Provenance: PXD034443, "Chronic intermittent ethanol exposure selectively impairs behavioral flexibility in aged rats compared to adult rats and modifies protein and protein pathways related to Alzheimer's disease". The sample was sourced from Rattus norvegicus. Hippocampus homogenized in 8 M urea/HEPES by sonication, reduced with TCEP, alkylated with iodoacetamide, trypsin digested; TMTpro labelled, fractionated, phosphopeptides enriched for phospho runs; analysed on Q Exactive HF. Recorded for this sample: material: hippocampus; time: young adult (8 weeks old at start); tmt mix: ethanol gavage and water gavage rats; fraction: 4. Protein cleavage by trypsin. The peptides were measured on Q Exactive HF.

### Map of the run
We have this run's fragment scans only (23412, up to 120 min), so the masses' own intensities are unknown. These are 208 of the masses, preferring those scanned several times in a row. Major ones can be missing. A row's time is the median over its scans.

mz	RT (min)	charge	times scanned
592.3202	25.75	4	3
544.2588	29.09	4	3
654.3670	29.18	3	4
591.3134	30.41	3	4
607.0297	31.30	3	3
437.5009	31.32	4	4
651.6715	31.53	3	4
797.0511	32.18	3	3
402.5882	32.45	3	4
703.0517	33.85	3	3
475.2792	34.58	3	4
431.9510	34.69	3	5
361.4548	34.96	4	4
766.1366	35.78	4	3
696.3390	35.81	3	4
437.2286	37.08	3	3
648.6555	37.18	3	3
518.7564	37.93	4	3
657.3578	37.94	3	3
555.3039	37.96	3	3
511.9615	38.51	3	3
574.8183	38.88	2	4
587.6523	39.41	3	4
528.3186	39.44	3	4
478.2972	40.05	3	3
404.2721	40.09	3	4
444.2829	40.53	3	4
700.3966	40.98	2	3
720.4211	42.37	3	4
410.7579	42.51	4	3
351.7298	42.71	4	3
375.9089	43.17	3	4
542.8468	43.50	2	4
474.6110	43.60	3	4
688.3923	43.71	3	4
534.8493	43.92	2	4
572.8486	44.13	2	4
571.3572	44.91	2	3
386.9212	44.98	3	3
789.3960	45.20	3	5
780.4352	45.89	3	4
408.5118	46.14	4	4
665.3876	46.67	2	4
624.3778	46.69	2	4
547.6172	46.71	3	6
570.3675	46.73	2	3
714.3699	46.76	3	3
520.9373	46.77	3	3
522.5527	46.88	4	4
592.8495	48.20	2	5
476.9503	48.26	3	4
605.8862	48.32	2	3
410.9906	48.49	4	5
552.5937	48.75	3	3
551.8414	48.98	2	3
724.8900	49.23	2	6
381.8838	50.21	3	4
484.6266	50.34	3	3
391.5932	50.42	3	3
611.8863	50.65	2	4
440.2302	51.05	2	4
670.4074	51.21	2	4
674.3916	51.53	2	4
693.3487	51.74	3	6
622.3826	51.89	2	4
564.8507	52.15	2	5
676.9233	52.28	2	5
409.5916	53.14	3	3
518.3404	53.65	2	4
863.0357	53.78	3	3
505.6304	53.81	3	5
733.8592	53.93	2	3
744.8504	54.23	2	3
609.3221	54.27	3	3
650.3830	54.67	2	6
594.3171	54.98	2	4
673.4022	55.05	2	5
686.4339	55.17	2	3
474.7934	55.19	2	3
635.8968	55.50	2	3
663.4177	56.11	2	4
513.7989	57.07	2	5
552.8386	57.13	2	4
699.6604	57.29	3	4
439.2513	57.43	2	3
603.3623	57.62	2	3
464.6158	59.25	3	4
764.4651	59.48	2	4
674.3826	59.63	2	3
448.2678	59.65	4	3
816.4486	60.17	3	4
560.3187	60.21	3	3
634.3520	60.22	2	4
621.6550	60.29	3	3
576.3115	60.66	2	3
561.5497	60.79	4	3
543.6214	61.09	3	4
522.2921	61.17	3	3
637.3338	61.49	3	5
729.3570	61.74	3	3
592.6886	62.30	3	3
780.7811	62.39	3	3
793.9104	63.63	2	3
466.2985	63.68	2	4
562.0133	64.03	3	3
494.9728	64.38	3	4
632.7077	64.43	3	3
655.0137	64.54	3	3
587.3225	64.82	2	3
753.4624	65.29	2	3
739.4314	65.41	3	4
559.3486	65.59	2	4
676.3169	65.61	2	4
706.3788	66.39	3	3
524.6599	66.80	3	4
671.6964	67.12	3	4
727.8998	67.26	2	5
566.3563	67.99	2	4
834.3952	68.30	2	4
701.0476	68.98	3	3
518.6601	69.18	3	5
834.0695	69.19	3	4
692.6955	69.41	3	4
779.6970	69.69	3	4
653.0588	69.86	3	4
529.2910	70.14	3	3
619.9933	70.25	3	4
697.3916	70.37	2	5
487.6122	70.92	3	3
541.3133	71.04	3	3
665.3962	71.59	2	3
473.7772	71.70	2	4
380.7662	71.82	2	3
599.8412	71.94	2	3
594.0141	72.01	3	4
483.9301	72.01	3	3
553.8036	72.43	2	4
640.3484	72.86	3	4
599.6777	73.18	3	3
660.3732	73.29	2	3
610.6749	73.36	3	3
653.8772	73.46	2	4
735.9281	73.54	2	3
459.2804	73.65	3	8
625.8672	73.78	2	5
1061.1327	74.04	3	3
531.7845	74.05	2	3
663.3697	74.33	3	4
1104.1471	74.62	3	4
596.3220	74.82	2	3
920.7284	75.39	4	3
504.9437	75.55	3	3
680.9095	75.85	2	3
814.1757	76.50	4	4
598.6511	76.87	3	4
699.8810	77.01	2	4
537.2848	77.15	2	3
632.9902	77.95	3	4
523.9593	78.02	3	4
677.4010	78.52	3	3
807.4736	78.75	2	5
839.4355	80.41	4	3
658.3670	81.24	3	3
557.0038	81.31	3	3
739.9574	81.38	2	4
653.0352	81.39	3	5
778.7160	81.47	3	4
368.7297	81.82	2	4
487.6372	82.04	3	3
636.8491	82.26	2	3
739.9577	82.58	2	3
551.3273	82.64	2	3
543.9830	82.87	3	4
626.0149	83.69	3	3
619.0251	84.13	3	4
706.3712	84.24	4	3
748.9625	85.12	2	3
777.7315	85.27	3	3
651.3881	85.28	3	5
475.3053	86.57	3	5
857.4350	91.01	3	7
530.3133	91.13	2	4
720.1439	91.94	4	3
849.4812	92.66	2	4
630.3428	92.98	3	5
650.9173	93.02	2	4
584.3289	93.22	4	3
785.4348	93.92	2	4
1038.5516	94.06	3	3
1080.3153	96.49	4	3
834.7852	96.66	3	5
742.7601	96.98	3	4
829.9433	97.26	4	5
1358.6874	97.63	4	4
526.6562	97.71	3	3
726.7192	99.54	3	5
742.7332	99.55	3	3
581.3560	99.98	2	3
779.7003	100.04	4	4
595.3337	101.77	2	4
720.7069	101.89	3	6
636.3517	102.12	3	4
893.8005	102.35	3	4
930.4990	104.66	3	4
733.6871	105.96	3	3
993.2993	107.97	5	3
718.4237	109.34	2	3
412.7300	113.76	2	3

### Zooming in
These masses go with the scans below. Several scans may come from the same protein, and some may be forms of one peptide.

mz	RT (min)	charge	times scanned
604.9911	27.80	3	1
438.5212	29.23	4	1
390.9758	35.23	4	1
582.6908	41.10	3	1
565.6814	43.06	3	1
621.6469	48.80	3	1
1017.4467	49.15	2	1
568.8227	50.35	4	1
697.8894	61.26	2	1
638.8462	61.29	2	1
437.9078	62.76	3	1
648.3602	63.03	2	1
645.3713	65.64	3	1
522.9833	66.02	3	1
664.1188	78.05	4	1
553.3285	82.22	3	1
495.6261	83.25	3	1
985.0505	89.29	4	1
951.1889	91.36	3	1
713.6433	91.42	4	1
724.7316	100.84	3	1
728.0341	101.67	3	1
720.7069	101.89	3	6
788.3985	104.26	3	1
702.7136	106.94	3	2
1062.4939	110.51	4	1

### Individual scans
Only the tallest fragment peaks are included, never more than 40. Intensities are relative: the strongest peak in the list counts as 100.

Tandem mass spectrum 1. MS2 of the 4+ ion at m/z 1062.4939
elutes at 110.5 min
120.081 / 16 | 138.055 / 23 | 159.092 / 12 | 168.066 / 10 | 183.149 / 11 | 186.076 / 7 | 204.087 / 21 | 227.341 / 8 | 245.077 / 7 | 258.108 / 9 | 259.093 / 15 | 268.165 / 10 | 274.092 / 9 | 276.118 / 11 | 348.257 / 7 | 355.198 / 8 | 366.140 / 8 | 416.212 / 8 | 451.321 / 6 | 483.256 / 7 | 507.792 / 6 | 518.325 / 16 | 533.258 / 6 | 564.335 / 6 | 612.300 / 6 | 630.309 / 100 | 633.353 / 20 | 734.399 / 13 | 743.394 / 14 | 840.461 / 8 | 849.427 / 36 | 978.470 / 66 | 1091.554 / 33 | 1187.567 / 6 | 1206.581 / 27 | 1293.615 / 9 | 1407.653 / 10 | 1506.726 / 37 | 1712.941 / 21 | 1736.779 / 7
Proposed peptides:
1. [TMTpro]-GGVDTDELDSNVDDWEEETIEFFVTEEVIPLGSQE 0.90
Source protein: Eukaryotic translation initiation factor 3 subunit B (Eif3b, Q4G061)
Ions assigned:
mz,ion
630.309,y6
978.470,b7
1506.726,b12
849.427,b6
1091.554,b8
1206.581,b9
633.353,b4
120.081,immonium F
518.325,b3
259.093,y2-17
743.394,y7
734.399,b5
159.092,immonium W
276.118,y2
268.165,int PLG
1407.653,b11
258.108,y2-18
1293.615,b10
355.198,int PLGS
245.077,int DE
1736.779,b14
483.256,int PLGSQ
533.258,y5
612.300,y6-18

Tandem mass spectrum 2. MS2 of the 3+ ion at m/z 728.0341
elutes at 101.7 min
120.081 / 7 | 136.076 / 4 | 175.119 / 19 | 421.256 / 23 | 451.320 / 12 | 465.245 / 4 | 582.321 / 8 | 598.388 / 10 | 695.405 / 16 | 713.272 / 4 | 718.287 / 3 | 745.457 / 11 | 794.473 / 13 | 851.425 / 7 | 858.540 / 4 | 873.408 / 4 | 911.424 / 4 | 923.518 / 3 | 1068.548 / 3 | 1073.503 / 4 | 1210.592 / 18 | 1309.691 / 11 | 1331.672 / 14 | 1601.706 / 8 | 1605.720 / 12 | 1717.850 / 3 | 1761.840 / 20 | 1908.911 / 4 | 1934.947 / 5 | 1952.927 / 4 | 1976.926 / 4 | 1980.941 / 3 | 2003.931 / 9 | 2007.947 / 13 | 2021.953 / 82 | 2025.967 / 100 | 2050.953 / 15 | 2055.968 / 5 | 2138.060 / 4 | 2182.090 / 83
Proposed peptides:
1. [TMTpro]-C[Carbamidomethyl]ITGDQLGALYQDFVR, carrying a sodium ion in place of a proton (+21.982 Da) at an undetermined site 0.40
Source protein: Gamma-enolase (Eno2, P07323), if the peptide is right
Ions assigned:
mz,ion
2182.090,prec
421.256,y3
1761.840,b13
175.119,y1
1309.691,y11
120.081,immonium F
1908.911,b14
465.245,b1
136.076,immonium Y
873.408,b5
1717.850,y15
1068.548,y9

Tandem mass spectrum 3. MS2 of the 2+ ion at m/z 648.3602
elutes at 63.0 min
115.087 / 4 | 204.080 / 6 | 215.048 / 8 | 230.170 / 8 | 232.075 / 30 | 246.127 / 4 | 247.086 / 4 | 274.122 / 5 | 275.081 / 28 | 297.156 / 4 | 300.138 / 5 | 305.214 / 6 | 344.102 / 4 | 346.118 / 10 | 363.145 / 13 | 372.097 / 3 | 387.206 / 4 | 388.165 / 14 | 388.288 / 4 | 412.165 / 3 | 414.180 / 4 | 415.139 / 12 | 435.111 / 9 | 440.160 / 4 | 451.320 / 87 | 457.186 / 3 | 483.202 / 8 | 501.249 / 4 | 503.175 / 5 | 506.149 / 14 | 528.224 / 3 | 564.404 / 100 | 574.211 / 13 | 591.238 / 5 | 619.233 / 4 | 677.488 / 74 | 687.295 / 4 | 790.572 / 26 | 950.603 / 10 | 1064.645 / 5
Proposed peptides:
1. AC[Carbamidomethyl]NC[Carbamidomethyl]LLLK[TMTpro] 0.99
Source protein: Gamma-enolase (Eno2, P07323) (or a close relative)
Ions assigned:
mz,ion
564.404,y2
451.320,y1
677.488,y3
232.075,b2
275.081,int C[Carbamidomethyl]N
790.572,y4
388.165,int NC[Carbamidomethyl]L
506.149,b4
346.118,b3
950.603,y5
435.111,int C[Carbamidomethyl]NC[Carbamidomethyl]
204.080,a2
305.214,whole tag
1064.645,y6
591.238,a5
274.122,int C[Carbamidomethyl]L
619.233,b5
387.206,int C[Carbamidomethyl]LL
246.127,int C[Carbamidomethyl]L-28
247.086,int C[Carbamidomethyl]N-28
501.249,int NC[Carbamidomethyl]LL

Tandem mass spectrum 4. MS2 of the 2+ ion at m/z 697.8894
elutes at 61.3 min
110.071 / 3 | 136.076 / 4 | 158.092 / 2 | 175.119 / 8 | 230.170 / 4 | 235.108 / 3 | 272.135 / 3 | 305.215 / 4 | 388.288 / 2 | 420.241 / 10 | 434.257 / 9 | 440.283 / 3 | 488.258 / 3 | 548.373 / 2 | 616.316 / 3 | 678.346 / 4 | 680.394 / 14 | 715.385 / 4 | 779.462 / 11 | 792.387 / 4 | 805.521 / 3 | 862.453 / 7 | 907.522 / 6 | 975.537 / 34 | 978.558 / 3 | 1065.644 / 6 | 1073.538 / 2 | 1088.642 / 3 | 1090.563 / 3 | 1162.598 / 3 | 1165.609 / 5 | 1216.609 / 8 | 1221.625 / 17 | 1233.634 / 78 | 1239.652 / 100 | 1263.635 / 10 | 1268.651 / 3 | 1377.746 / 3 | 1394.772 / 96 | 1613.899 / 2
Proposed peptides:
1. [TMTpro]-DIFVQAQNR 0.99
Source protein: Protein FAM234B (Fam234b, D3ZWJ9)
Ions assigned:
mz,ion
1394.772,prec
975.537,y8
680.394,b3
779.462,b4
420.241,b1
175.119,y1
862.453,y7
907.522,b5
305.215,whole tag
715.385,y6
978.558,b6
272.135,y2-17
616.316,y5
488.258,y4
158.092,y1-17

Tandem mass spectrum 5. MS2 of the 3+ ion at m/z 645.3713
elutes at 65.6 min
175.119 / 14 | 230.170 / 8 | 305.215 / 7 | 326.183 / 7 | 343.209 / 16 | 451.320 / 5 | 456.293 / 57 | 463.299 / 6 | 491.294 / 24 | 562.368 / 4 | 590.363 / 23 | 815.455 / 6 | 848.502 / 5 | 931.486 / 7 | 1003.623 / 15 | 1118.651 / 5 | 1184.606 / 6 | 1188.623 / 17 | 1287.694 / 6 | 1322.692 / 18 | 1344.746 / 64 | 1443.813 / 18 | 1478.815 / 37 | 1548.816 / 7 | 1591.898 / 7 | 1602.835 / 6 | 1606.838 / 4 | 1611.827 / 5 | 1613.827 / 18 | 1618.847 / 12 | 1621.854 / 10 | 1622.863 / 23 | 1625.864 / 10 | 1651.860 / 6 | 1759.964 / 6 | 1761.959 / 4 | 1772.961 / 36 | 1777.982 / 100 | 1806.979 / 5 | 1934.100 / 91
Proposed peptides:
1. [TMTpro]-WVPEDK[TMTpro]DIPAR 0.99
Source protein: Eukaryotic translation initiation factor 3 subunit B (Eif3b, Q4G061)
Ions assigned:
mz,ion
1934.100,prec
1344.746,y9
456.293,y4
1478.815,b7
491.294,b1
590.363,b2
1443.813,y10
343.209,y3
1003.623,y6
175.119,y1
1591.898,b8
305.215,whole tag
326.183,y3-17
931.486,b5
463.299,a1
1118.651,y7
562.368,a2

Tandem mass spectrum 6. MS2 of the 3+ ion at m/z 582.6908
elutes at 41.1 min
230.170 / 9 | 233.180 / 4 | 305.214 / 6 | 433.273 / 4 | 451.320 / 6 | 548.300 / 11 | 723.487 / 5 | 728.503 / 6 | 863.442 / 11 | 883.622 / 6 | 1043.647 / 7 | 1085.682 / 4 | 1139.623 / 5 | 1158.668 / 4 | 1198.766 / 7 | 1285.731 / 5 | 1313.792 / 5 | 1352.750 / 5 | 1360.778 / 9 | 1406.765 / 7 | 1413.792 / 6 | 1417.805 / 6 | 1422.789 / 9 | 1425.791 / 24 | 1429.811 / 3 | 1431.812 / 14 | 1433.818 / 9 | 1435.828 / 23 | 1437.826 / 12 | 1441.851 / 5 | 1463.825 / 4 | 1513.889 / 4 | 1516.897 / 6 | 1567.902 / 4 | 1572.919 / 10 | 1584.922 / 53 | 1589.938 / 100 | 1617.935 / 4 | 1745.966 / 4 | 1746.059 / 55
Proposed peptides:
1. [TMTpro]-QDISDK[TMTpro]K[TMTpro] 0.90
Source protein: Calcium binding protein 39 (Cab39, D3ZJ77)
Ions assigned:
mz,ion
1746.059,prec
548.300,b2
863.442,b5
1198.766,y5
883.622,y2
451.320,y1
305.214,whole tag
1313.792,y6
1085.682,y4
433.273,b1

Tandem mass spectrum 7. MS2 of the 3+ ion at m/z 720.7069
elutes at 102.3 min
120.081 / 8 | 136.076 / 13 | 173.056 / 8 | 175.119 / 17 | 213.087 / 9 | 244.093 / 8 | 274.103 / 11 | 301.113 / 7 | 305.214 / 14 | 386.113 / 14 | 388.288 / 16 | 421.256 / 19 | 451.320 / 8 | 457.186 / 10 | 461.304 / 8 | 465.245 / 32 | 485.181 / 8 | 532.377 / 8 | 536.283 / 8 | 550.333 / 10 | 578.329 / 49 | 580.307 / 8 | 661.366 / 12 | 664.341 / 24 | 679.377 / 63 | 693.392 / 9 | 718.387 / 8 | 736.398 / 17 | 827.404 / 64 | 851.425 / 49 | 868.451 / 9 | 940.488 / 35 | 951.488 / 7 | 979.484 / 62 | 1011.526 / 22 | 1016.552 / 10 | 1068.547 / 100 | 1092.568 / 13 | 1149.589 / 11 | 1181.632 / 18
Proposed peptides:
1. [TMTpro]-C[Carbamidomethyl]ITGDQLGALYQDFVR 0.99
Source protein: Gamma-enolase (Eno2, P07323)
Ions assigned:
mz,ion
1068.547,y9
827.404,y6
679.377,b3
979.484,b6
851.425,b5
578.329,b2
940.488,y7
465.245,b1
664.341,y5
1011.526,y8
421.256,y3
1181.632,y10
736.398,b4
175.119,y1
305.214,whole tag
1092.568,b7
136.076,immonium Y
661.366,b3-18
274.103,int TGD
1149.589,b8
550.333,a2
244.093,int DQ
173.056,int GD
536.283,y4
718.387,b4-18
120.081,immonium F
301.113,int GDQ
951.488,a6

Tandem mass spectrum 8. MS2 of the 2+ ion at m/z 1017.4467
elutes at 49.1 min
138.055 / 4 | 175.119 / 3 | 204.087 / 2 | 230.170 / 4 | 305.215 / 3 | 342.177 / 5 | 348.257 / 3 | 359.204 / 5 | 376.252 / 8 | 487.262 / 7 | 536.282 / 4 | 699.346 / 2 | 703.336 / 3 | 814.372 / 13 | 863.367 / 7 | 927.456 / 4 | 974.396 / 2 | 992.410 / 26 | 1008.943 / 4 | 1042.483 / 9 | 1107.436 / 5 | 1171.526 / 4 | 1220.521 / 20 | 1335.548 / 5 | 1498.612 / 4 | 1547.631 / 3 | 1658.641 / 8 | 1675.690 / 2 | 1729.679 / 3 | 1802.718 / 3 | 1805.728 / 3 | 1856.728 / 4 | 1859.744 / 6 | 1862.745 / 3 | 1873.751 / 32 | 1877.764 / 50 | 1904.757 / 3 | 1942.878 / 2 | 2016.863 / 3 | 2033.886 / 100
Proposed peptides:
1. [TMTpro]-AC[Carbamidomethyl]YDIDEC[Carbamidomethyl]SEQPSR 0.99
Source protein: Nidogen 1 (Nid1, F1LM84)
Ions assigned:
mz,ion
2033.886,prec
992.410,y8
1220.521,y10
814.372,b4
1042.483,b6
376.252,b1
1658.641,y13
487.262,y4
863.367,y7
1335.548,y11
359.204,y3
1107.436,y9
342.177,y3-17
1498.612,y12
1008.943,prec-17^2
1171.526,b7
927.456,b5
536.282,b2
1547.631,b10
348.257,a1
305.215,whole tag
175.119,y1
703.336,y6
974.396,y8-18
1675.690,b11
699.346,b3

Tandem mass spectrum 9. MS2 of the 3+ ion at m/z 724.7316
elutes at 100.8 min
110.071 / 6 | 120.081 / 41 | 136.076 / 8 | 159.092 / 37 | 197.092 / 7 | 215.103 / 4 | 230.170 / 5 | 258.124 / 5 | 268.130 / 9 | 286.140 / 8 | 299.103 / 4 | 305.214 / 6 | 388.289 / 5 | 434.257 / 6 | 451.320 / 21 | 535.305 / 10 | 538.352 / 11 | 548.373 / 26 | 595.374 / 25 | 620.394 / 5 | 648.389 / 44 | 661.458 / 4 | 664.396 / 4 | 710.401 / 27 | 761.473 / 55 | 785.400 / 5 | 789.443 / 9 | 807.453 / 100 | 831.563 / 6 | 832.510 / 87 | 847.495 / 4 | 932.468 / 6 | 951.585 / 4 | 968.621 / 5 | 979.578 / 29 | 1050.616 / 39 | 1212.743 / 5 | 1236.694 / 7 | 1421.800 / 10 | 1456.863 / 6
Proposed peptides:
1. [TMTpro]-ETIIAFAWEPN[Deamidated]GSK[TMTpro] 0.99
Source protein: Eukaryotic translation initiation factor 3 subunit B (Eif3b, Q4G061)
Ions assigned:
mz,ion
807.453,y5
832.510,b5
761.473,b4
648.389,b3
120.081,immonium F
1050.616,b7
159.092,immonium W
979.578,b6
710.401,y4
595.374,y3
451.320,y1
538.352,y2
535.305,b2
789.443,y5-18
1236.694,b8
305.214,whole tag
434.257,b1
620.394,a3
258.124,int AW
951.585,a6

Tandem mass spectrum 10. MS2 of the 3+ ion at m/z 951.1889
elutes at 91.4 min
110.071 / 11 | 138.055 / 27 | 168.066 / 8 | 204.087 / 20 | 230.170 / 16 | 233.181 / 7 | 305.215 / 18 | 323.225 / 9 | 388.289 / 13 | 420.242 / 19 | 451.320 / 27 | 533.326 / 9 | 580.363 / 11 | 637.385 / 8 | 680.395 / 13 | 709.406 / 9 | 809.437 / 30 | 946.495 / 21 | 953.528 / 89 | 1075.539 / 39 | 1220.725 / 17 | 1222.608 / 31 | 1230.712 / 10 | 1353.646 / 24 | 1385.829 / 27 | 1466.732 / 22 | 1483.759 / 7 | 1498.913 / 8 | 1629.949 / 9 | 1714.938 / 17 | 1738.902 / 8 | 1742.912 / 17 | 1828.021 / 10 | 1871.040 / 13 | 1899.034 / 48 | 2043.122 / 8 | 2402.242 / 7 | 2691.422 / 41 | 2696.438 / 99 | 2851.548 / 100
Proposed peptides:
1. [TMTpro]-DLFEHEFMIK[TMTpro]PFEEK[TMTpro] 0.99
Source protein: Dedicator of cytokinesis 10 (Dock10, A0ABK0KZN9)
Ions assigned:
mz,ion
2851.548,prec
953.528,y5
1899.034,b10
1075.539,b6
1222.608,b7
809.437,b4
1385.829,y6
451.320,y1
1353.646,b8
1466.732,b9
946.495,b5
420.242,b1
305.215,whole tag
680.395,b3
1871.040,a10
580.363,y2
110.071,immonium H
1629.949,y8
709.406,y3
533.326,b2
1498.913,y7
2043.122,y11

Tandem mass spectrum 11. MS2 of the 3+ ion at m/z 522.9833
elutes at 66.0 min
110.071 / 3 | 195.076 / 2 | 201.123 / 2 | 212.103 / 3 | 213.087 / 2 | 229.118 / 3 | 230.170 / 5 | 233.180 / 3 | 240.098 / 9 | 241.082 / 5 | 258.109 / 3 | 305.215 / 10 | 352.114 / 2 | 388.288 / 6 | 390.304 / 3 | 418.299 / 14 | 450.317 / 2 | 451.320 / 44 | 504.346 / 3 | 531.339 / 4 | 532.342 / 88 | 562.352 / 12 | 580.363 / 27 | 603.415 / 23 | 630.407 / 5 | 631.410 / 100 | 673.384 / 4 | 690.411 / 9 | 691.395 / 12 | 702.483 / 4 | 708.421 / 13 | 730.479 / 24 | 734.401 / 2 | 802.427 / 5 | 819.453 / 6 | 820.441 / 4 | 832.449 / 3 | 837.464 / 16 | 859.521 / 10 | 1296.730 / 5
Proposed peptides:
1. [TMTpro]-LNVVEQEK[TMTpro] 0.99
Source protein: Alpha-enolase (Eno1, P04764)
Ions assigned:
mz,ion
631.410,b3
532.342,b2
451.320,y1
580.363,y2
730.479,b4
603.415,a3
837.464,y4
418.299,b1
708.421,y3
691.395,y3-17
562.352,y2-18
859.521,b5
305.215,whole tag
240.098,int EQ-18
690.411,y3-18
819.453,y4-18
820.441,y4-17
702.483,a4
504.346,a2
258.109,int EQ
229.118,int VE
390.304,a1
201.123,int VE-28

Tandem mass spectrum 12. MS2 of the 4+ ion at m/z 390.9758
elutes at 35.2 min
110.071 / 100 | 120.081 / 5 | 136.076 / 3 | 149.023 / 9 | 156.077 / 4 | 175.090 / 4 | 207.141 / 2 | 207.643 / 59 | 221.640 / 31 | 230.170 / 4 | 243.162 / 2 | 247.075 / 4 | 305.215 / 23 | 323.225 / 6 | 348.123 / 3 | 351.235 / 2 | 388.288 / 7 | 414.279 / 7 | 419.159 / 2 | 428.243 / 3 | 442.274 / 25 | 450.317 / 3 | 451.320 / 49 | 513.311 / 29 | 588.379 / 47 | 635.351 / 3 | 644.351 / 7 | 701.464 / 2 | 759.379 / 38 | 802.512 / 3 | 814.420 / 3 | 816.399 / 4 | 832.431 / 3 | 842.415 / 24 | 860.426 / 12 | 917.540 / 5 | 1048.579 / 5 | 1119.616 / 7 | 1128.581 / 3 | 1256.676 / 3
Proposed peptides:
1. [TMTpro]-HAMDTLHK[TMTpro] 0.99
Source protein: Metastasis-associated protein MTA1 (Mta1, Q62599)
Ions assigned:
mz,ion
110.071,immonium H
451.320,y1
588.379,y2
759.379,b4
221.640,b1^2
513.311,b2
442.274,b1
842.415,b5-18
305.215,whole tag
860.426,b5
414.279,a1
644.351,b3
1119.616,y7
917.540,y5
1048.579,y6
247.075,int MD
348.123,int MDT
832.431,a5
802.512,y4
419.159,int AMDT
701.464,y3
351.235,y3^2

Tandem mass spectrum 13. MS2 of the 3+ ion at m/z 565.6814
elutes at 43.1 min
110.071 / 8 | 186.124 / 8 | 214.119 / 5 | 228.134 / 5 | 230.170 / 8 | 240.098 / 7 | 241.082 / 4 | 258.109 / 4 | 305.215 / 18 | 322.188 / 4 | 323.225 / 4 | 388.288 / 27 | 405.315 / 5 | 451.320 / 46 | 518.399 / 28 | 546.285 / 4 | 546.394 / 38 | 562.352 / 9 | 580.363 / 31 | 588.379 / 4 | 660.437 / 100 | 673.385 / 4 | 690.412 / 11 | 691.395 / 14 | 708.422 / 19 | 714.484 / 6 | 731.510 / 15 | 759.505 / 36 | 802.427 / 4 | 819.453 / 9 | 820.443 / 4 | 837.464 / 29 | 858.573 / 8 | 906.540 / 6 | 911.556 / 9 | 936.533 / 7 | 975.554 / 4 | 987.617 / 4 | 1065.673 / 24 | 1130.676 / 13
Against scan 11, this peptide measures about 128.09 Da heavier. Recurring here: scan 11's y1, y2, y3 and y4. Moved by the same mass: that scan's b1 to 546.394 (b2 here), b2 to 660.437 (b3 here), b3 to 759.505 (b4 here), b4 to 858.573 (b5 here), b5 to 987.617 (b6 here).
Proposed peptides:
1. K[TMTpro]LNVVEQEK[TMTpro] 0.95
Source protein: Alpha-enolase (Eno1, P04764)
Ions assigned:
mz,ion
660.437,b3
451.320,y1
546.394,b2
759.505,b4
580.363,y2
837.464,y4
518.399,a2
708.422,y3
305.215,whole tag
731.510,a4
691.395,y3-17
690.412,y3-18
819.453,y4-18
562.352,y2-18
858.573,b5
186.124,int NV-28
240.098,int EQ-18
936.533,y5
405.315,a1
228.134,int LN
214.119,int NV
987.617,b6
258.109,int EQ
820.443,y4-17

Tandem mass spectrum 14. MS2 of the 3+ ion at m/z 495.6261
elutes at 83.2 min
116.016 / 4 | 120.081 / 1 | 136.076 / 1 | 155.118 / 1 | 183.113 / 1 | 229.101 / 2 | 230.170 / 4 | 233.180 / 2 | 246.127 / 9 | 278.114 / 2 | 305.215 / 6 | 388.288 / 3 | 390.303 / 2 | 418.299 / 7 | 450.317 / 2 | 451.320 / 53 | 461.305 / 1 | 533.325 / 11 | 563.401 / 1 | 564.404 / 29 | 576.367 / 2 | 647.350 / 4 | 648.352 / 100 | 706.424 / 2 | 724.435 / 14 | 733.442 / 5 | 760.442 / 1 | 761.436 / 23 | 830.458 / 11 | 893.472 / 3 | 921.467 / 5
Proposed peptides:
1. [TMTpro]-LDDIC[Carbamidomethyl]LK[TMTpro] 0.99
Source protein: Calmodulin-regulated spectrin-associated protein 1 (Camsap1, D3Z8E6)
Ions assigned:
mz,ion
648.352,b3
451.320,y1
564.404,y2
761.436,b4
724.435,y3
533.325,b2
418.299,b1
305.215,whole tag
921.467,b5
733.442,a4
893.472,a5
706.424,y3-18
390.303,a1

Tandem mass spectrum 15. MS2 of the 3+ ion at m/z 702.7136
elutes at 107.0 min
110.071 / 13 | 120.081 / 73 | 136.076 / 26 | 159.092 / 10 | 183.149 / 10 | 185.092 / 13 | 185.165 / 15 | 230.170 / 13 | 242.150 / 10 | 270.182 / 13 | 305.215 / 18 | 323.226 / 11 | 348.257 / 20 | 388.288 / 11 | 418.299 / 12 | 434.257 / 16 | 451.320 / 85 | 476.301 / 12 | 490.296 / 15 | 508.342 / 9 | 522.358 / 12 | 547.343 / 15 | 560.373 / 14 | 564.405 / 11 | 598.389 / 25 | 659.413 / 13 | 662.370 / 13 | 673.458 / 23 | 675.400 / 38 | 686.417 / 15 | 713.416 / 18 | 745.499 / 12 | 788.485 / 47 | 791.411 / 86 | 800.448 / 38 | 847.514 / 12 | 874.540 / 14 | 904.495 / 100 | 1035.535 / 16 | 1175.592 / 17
Proposed peptides:
1. [TMTpro]-ELDELMASLSDFK[TMTpro] 0.99
Source protein: Paxillin (Pxn, Q66H76)
Ions assigned:
mz,ion
904.495,b5
791.411,b4
451.320,y1
120.081,immonium F
800.448,y4
598.389,y2
305.215,whole tag
713.416,y3
1175.592,b8-18
1035.535,b6
434.257,b1
547.343,b2
662.370,b3

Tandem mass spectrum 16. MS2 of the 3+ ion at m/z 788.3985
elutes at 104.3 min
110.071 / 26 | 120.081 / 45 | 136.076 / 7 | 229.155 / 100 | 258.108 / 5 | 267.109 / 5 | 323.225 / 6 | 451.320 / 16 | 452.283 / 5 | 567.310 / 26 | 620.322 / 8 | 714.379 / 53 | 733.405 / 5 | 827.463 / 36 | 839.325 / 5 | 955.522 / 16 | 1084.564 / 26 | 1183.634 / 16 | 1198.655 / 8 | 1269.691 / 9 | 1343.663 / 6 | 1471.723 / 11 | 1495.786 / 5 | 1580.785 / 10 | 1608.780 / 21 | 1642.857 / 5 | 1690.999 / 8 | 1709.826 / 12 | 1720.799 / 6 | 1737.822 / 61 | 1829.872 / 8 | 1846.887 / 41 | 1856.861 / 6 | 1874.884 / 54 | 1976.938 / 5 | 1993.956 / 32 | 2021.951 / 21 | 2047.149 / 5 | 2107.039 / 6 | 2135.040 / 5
Proposed peptides:
1. [TMTpro]-FDFLQEVC[Carbamidomethyl]QHEHFIPL 0.99
Source protein: Dedicator of cytokinesis 10 (Dock10, A0ABK0KZN9)
Ions assigned:
mz,ion
229.155,y2
1737.822,b11
1874.884,b12
714.379,b3
120.081,immonium F
1846.887,a12
827.463,b4
1993.956,a13
1084.564,b6
567.310,b2
110.071,immonium H
2021.951,b13
1608.780,b10
1183.634,b7
955.522,b5
1709.826,a11
1471.723,b9
1580.785,a10
1720.799,b11-17
1343.663,b8
2107.039,a14
1856.861,b12-18
267.109,int HE
452.283,b1
258.108,int QE
2135.040,b14

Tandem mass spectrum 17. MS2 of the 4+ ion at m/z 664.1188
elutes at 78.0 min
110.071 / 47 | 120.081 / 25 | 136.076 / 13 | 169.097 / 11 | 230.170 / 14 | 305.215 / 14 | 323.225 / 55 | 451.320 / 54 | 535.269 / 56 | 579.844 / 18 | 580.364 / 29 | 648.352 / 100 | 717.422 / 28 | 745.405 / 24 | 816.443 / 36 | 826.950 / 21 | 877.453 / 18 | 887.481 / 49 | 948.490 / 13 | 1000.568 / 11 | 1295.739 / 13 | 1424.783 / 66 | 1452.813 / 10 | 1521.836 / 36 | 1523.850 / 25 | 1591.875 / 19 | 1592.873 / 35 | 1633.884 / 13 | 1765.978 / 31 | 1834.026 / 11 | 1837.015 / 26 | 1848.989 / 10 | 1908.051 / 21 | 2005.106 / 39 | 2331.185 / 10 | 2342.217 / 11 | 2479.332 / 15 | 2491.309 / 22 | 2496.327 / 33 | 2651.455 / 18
Proposed peptides:
1. [TMTpro]-QAGPVSAAAQQARRTGPGLAQASR 0.25
Ions assigned:
mz,ion
1837.015,b16-18
1523.850,b13-17
2479.332,b23
305.215,whole tag

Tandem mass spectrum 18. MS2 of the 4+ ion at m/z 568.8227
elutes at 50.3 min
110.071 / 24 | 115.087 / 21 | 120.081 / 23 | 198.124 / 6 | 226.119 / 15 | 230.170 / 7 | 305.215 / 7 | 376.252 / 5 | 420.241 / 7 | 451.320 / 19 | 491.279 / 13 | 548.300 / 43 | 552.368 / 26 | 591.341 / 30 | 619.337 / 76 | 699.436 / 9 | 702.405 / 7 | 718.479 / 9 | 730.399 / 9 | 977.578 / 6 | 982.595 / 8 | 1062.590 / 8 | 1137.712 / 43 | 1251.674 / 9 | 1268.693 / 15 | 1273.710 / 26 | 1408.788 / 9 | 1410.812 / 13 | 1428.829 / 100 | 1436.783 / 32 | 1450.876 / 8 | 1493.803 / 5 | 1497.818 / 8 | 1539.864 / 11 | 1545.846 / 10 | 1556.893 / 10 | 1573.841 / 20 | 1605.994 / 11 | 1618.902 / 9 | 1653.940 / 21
Proposed peptides:
1. [TMTpro]-ADGAPQPLRPEHFTK[TMTpro] 0.99
Source protein: Calmodulin-regulated spectrin-associated protein 1 (Camsap1, D3Z8E6)
Ions assigned:
mz,ion
1428.829,y9
619.337,b4
548.300,b3
1436.783,b11
591.341,a4
552.368,y2
110.071,immonium H
120.081,immonium F
1653.940,y11
1573.841,b12
451.320,y1
226.119,int PQ
491.279,b2
1410.812,y9-18
1539.864,y10-17
1556.893,y10
1545.846,a12
699.436,y3
730.399,int PLRPEH
1408.788,a11
1062.590,y6
305.215,whole tag
198.124,int PQ-28
376.252,b1

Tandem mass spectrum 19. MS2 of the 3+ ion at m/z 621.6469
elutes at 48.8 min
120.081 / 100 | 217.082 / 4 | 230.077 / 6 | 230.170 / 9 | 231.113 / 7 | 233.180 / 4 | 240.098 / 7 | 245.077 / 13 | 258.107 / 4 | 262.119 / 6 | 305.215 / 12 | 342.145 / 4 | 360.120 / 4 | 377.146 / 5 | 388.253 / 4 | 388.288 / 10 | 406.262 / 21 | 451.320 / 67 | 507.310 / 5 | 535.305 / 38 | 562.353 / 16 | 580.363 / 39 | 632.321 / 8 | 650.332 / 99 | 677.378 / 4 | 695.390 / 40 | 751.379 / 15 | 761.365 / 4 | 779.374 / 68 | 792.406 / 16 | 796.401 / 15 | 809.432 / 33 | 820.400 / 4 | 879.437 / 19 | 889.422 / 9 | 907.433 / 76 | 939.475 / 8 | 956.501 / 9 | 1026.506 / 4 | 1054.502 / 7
Proposed peptides:
1. [TMTpro]-TEDEQFNDEK[TMTpro] 0.99
Source protein: Calcium binding protein 39 (Cab39, D3ZJ77)
Ions assigned:
mz,ion
120.081,immonium F
650.332,b3
907.433,b5
779.374,b4
451.320,y1
695.390,y3
580.363,y2
535.305,b2
809.432,y4
406.262,b1
879.437,a5
792.406,y4-17
562.353,y2-18
751.379,a4
245.077,int ED
305.215,whole tag
889.422,b5-18
956.501,y5
632.321,b3-18
939.475,y5-17
1054.502,b6
240.098,int EQ-18
262.119,int FN
230.077,int ND
507.310,a2
377.146,int FND
761.365,b4-18
258.107,int EQ
217.082,int ED-28
677.378,y3-18
1026.506,a6

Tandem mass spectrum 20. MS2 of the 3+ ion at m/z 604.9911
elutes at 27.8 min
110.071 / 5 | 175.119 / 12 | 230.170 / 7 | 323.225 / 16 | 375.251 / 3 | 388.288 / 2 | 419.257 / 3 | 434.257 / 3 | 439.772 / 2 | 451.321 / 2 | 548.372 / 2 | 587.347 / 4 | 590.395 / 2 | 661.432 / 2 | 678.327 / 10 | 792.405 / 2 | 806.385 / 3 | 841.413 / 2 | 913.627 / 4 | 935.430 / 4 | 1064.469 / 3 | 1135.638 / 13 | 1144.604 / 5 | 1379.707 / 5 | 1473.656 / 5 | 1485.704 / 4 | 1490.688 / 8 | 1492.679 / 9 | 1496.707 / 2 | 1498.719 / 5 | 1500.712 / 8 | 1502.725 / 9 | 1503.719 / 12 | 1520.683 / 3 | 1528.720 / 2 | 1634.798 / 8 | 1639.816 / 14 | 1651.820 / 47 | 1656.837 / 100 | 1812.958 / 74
Proposed peptides:
1. [TMTpro]-EEDQEEAAK[TMTpro]R 0.90
Source protein: Ribosome biogenesis regulatory protein homolog (Rrs1, A1A5P2)
Ions assigned:
mz,ion
1812.958,prec
1135.638,y7
175.119,y1
678.327,b3
1379.707,y9
935.430,b5
806.385,b4
1064.469,b6
434.257,b1
375.251,y4^2
439.772,y5^2
590.395,y2-17
661.432,y3-17

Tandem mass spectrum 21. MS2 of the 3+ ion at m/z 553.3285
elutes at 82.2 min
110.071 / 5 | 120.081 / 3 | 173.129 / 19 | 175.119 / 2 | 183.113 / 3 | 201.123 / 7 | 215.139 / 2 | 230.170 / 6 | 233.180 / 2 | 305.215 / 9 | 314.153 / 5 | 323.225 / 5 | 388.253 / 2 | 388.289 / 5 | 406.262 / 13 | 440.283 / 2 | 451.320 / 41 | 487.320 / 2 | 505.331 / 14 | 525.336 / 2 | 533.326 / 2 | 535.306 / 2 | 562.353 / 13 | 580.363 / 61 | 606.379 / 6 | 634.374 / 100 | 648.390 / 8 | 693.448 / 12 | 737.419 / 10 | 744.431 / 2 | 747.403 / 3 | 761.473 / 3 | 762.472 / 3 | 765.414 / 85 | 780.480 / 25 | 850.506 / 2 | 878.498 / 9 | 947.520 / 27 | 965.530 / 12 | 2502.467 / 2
Proposed peptides:
1. [TMTpro]-TVEMISIEK[TMTpro] 0.99
Source protein: Calmodulin-regulated spectrin-associated protein 1 (Camsap1, D3Z8E6)
Ions assigned:
mz,ion
634.374,b3
765.414,b4
580.363,y2
451.320,y1
947.520,b6-18
780.480,y4
173.129,int IS-28
505.331,b2
562.353,y2-18
406.262,b1
693.448,y3
965.530,b6
737.419,a4
878.498,b5
305.215,whole tag
201.123,int IS
606.379,a3
183.113,int IS-18
762.472,y4-18
747.403,b4-18
850.506,a5
487.320,b2-18

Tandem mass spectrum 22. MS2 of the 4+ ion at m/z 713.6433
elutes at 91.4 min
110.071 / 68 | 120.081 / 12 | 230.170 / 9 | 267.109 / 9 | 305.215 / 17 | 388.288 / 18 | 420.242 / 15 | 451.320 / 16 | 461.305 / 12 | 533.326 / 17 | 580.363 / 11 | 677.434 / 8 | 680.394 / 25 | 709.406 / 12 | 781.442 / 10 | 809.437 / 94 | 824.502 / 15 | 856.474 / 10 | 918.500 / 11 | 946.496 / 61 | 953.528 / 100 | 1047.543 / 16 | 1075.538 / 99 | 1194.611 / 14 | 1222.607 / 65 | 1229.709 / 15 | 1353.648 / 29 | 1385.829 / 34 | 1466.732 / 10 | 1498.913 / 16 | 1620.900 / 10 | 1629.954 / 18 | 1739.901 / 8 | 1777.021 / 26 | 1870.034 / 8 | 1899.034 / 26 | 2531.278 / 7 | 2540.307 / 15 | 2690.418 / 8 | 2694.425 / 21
The same neutral mass as scan 10, in a different charge state and at about the same time. Recurring here: scan 10's b10, y1, y2, y3, y5, y6, y7 and y8.
Proposed peptides:
1. [TMTpro]-DLFEHEFMIK[TMTpro]PFEEK[TMTpro] 0.99
Source protein: Dedicator of cytokinesis 10 (Dock10, A0ABK0KZN9)
Ions assigned:
mz,ion
953.528,y5
1075.538,b6
809.437,b4
110.071,immonium H
1222.607,b7
946.496,b5
1385.829,y6
1353.648,b8
1899.034,b10
1777.021,y9
680.394,b3
1629.954,y8
305.215,whole tag
533.326,b2
1498.913,y7
451.320,y1
1047.543,a6
420.242,b1
824.502,int FMIK[TMTpro]
1194.611,a7
120.081,immonium F
709.406,y3
918.500,a5
580.363,y2
1466.732,b9
781.442,a4
856.474,y4
267.109,int EH
677.434,int MIK[TMTpro]

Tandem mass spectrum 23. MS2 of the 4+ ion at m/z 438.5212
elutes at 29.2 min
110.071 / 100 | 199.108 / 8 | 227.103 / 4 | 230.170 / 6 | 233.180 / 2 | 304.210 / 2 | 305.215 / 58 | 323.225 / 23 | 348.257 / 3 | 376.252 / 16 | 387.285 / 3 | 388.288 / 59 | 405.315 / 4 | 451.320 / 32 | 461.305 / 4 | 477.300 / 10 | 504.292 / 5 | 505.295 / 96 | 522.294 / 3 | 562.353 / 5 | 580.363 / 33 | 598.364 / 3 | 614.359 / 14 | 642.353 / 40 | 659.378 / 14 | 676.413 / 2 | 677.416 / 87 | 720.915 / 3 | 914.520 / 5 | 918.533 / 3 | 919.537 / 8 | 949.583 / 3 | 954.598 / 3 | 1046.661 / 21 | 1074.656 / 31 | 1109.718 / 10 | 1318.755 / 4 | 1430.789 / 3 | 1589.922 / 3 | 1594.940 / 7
Proposed peptides:
1. [TMTpro]-AEHK[TMTpro]PEK[TMTpro] 0.99
Source protein: Dedicator of cytokinesis 10 (Dock10, A0ABK0KZN9)
Ions assigned:
mz,ion
110.071,immonium H
505.295,b2
677.416,y3
305.215,whole tag
642.353,b3
580.363,y2
451.320,y1
1074.656,b4
1046.661,a4
376.252,b1
614.359,a3
477.300,a2
1109.718,y4
199.108,int PE-28
562.353,y2-18
227.103,int PE
348.257,a1

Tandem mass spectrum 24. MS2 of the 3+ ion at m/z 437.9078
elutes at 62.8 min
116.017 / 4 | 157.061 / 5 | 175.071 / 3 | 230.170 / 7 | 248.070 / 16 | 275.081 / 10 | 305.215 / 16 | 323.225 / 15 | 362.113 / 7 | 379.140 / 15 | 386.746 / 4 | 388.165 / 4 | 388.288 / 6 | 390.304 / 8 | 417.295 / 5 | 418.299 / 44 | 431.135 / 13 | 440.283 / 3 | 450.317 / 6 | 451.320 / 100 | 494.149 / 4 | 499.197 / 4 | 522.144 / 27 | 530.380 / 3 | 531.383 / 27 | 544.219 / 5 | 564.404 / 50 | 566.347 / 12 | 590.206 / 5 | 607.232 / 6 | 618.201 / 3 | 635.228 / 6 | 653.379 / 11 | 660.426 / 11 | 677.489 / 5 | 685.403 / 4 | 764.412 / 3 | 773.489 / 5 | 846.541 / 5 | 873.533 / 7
Proposed peptides:
1. SC[Carbamidomethyl]NC[Carbamidomethyl]LLLK[TMTpro] 0.99
Source protein: Alpha-enolase (Eno1, P04764)
Ions assigned:
mz,ion
451.320,y1
564.404,y2
522.144,b4
248.070,b2
305.215,whole tag
275.081,int C[Carbamidomethyl]N
362.113,b3
607.232,a5
635.228,b5
677.489,y3
494.149,a4
388.165,int NC[Carbamidomethyl]L
618.201,b5-17

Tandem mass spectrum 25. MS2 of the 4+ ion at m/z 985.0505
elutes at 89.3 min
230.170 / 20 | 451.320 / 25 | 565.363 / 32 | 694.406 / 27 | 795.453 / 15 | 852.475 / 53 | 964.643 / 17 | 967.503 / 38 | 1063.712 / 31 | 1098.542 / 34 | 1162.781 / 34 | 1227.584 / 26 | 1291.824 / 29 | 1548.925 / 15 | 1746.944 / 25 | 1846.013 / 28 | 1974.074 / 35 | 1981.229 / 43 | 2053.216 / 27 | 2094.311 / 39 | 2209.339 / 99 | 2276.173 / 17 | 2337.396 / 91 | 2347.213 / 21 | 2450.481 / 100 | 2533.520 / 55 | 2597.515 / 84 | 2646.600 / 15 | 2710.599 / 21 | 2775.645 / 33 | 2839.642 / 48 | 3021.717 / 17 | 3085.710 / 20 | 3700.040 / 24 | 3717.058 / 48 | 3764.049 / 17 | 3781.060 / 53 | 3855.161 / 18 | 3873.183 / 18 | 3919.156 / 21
Proposed peptides:
1. [TMTpro]-K[TMTpro]LNVVEQEK[TMTpro]IDQLM[Oxidation]IEMDGTENK[TMTpro] 0.99
Source protein: Alpha-enolase (Eno1, P04764)
Ions assigned:
mz,ion
2450.481,b13
2209.339,b11
2337.396,b12
2597.515,b14
2533.520,b14-64
852.475,y5
2839.642,b16
1981.229,b9
2094.311,b10
967.503,y6
1098.542,y7
1162.781,b5
2775.645,b16-64
565.363,y2
1063.712,b4
1291.824,b6
694.406,y3
1227.584,y8
451.320,y1
2710.599,b15
3085.710,b18
964.643,b3
3021.717,b18-64
1548.925,b8
795.453,y4
2646.600,b15-64

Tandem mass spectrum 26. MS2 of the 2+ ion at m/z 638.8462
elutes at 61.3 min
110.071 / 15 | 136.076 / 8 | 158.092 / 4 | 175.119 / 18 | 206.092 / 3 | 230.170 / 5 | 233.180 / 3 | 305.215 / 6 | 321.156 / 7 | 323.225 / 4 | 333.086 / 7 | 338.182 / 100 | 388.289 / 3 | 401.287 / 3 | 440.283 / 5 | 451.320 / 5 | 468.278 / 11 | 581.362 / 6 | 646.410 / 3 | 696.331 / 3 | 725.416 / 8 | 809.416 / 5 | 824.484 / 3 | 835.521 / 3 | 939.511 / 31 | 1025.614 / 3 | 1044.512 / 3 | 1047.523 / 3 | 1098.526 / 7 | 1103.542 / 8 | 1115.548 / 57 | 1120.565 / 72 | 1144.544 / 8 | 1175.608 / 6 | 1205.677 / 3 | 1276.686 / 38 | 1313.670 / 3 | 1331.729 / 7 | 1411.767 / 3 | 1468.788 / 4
Proposed peptides:
1. [TMTpro]-YLGSVDYR 0.99
Source protein: Phosphofurin acidic cluster sorting protein 2 (Pacs2, D3ZJG4)
Ions assigned:
mz,ion
338.182,y2
1276.686,prec
939.511,b6
175.119,y1
468.278,b1
725.416,b4
136.076,immonium Y
321.156,y2-17
581.362,b2
305.215,whole tag
440.283,a1
809.416,y7
158.092,y1-17
696.331,y6
824.484,b5

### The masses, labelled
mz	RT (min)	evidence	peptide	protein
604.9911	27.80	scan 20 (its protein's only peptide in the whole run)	[TMTpro]-EEDQEEAAK[TMTpro]R	Rrs1 (rests on one peptide)
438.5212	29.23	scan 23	[TMTpro]-AEHK[TMTpro]PEK[TMTpro]	Dock10
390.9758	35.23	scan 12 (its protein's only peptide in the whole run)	[TMTpro]-HAMDTLHK[TMTpro]	Mta1 (rests on one peptide)
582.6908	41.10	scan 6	[TMTpro]-QDISDK[TMTpro]K[TMTpro]	Cab39
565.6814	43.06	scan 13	K[TMTpro]LNVVEQEK[TMTpro]	Eno1
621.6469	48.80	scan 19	[TMTpro]-TEDEQFNDEK[TMTpro]	Cab39
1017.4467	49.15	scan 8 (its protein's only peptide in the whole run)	[TMTpro]-AC[Carbamidomethyl]YDIDEC[Carbamidomethyl]SEQPSR	Nid1 (rests on one peptide)
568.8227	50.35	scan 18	[TMTpro]-ADGAPQPLRPEHFTK[TMTpro]	Camsap1
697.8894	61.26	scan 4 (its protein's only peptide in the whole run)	[TMTpro]-DIFVQAQNR	Fam234b (rests on one peptide)
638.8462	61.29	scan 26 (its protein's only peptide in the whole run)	[TMTpro]-YLGSVDYR	Pacs2 (rests on one peptide)
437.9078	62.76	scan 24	SC[Carbamidomethyl]NC[Carbamidomethyl]LLLK[TMTpro]	Eno1
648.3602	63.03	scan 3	AC[Carbamidomethyl]NC[Carbamidomethyl]LLLK[TMTpro]	Eno2 (or a close relative)
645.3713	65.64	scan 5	[TMTpro]-WVPEDK[TMTpro]DIPAR	Eif3b
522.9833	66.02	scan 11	[TMTpro]-LNVVEQEK[TMTpro]	Eno1
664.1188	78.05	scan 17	[TMTpro]-QAGPVSAAAQQARRTGPGLAQASR (only a guess)	-
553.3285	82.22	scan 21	[TMTpro]-TVEMISIEK[TMTpro]	Camsap1
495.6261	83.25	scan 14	[TMTpro]-LDDIC[Carbamidomethyl]LK[TMTpro]	Camsap1
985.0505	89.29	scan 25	[TMTpro]-K[TMTpro]LNVVEQEK[TMTpro]IDQLM[Oxidation]IEMDGTENK[TMTpro]	Eno1
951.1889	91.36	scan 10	[TMTpro]-DLFEHEFMIK[TMTpro]PFEEK[TMTpro]	Dock10
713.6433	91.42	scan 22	[TMTpro]-DLFEHEFMIK[TMTpro]PFEEK[TMTpro]	Dock10
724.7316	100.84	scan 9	[TMTpro]-ETIIAFAWEPN[Deamidated]GSK[TMTpro]	Eif3b
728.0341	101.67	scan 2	[TMTpro]-C[Carbamidomethyl]ITGDQLGALYQDFVR plus a sodium ion in place of a proton (+21.982 Da), site not determined (only a guess)	Eno2, if the peptide is right
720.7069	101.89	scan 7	[TMTpro]-C[Carbamidomethyl]ITGDQLGALYQDFVR	Eno2
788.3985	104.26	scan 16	[TMTpro]-FDFLQEVC[Carbamidomethyl]QHEHFIPL	Dock10
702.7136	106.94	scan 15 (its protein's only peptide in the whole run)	[TMTpro]-ELDELMASLSDFK[TMTpro]	Pxn (rests on one peptide)
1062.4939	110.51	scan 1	[TMTpro]-GGVDTDELDSNVDDWEEETIEFFVTEEVIPLGSQE	Eif3b

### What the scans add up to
- Scans 1, 5 and 9: 3 peptides of Eukaryotic translation initiation factor 3 subunit B (Eif3b, Q4G061). These scans cover residues 465-475, 546-559 and 763-797 of its 797 residues.
- Scans 3 and 7: 2 peptides of Gamma-enolase (Eno2, P07323). These scans cover residues 270-285 and 336-343 of its 434 residues. 1 of the peptides could also come from a close relative. Scan 2 may belong here too.
- Scans 6 and 19: 2 peptides of Calcium binding protein 39 (Cab39, D3ZJ77). These scans cover residues 29-35 and 314-323 of its 341 residues.
- Scans 10, 16, 22 and 23: 3 peptides of Dedicator of cytokinesis 10 (Dock10, A0ABK0KZN9). These scans cover residues 153-159, 388-402 and 1109-1124 of its 2209 residues.
- Scans 11, 13, 24 and 25: 4 peptides of Alpha-enolase (Eno1, P04764). These scans cover residues 81-103 and 336-343 of its 434 residues.
- Scans 14, 18 and 21: 3 peptides of Calmodulin-regulated spectrin-associated protein 1 (Camsap1, D3Z8E6). These scans cover residues 155-163, 287-293 and 941-955 of its 1604 residues.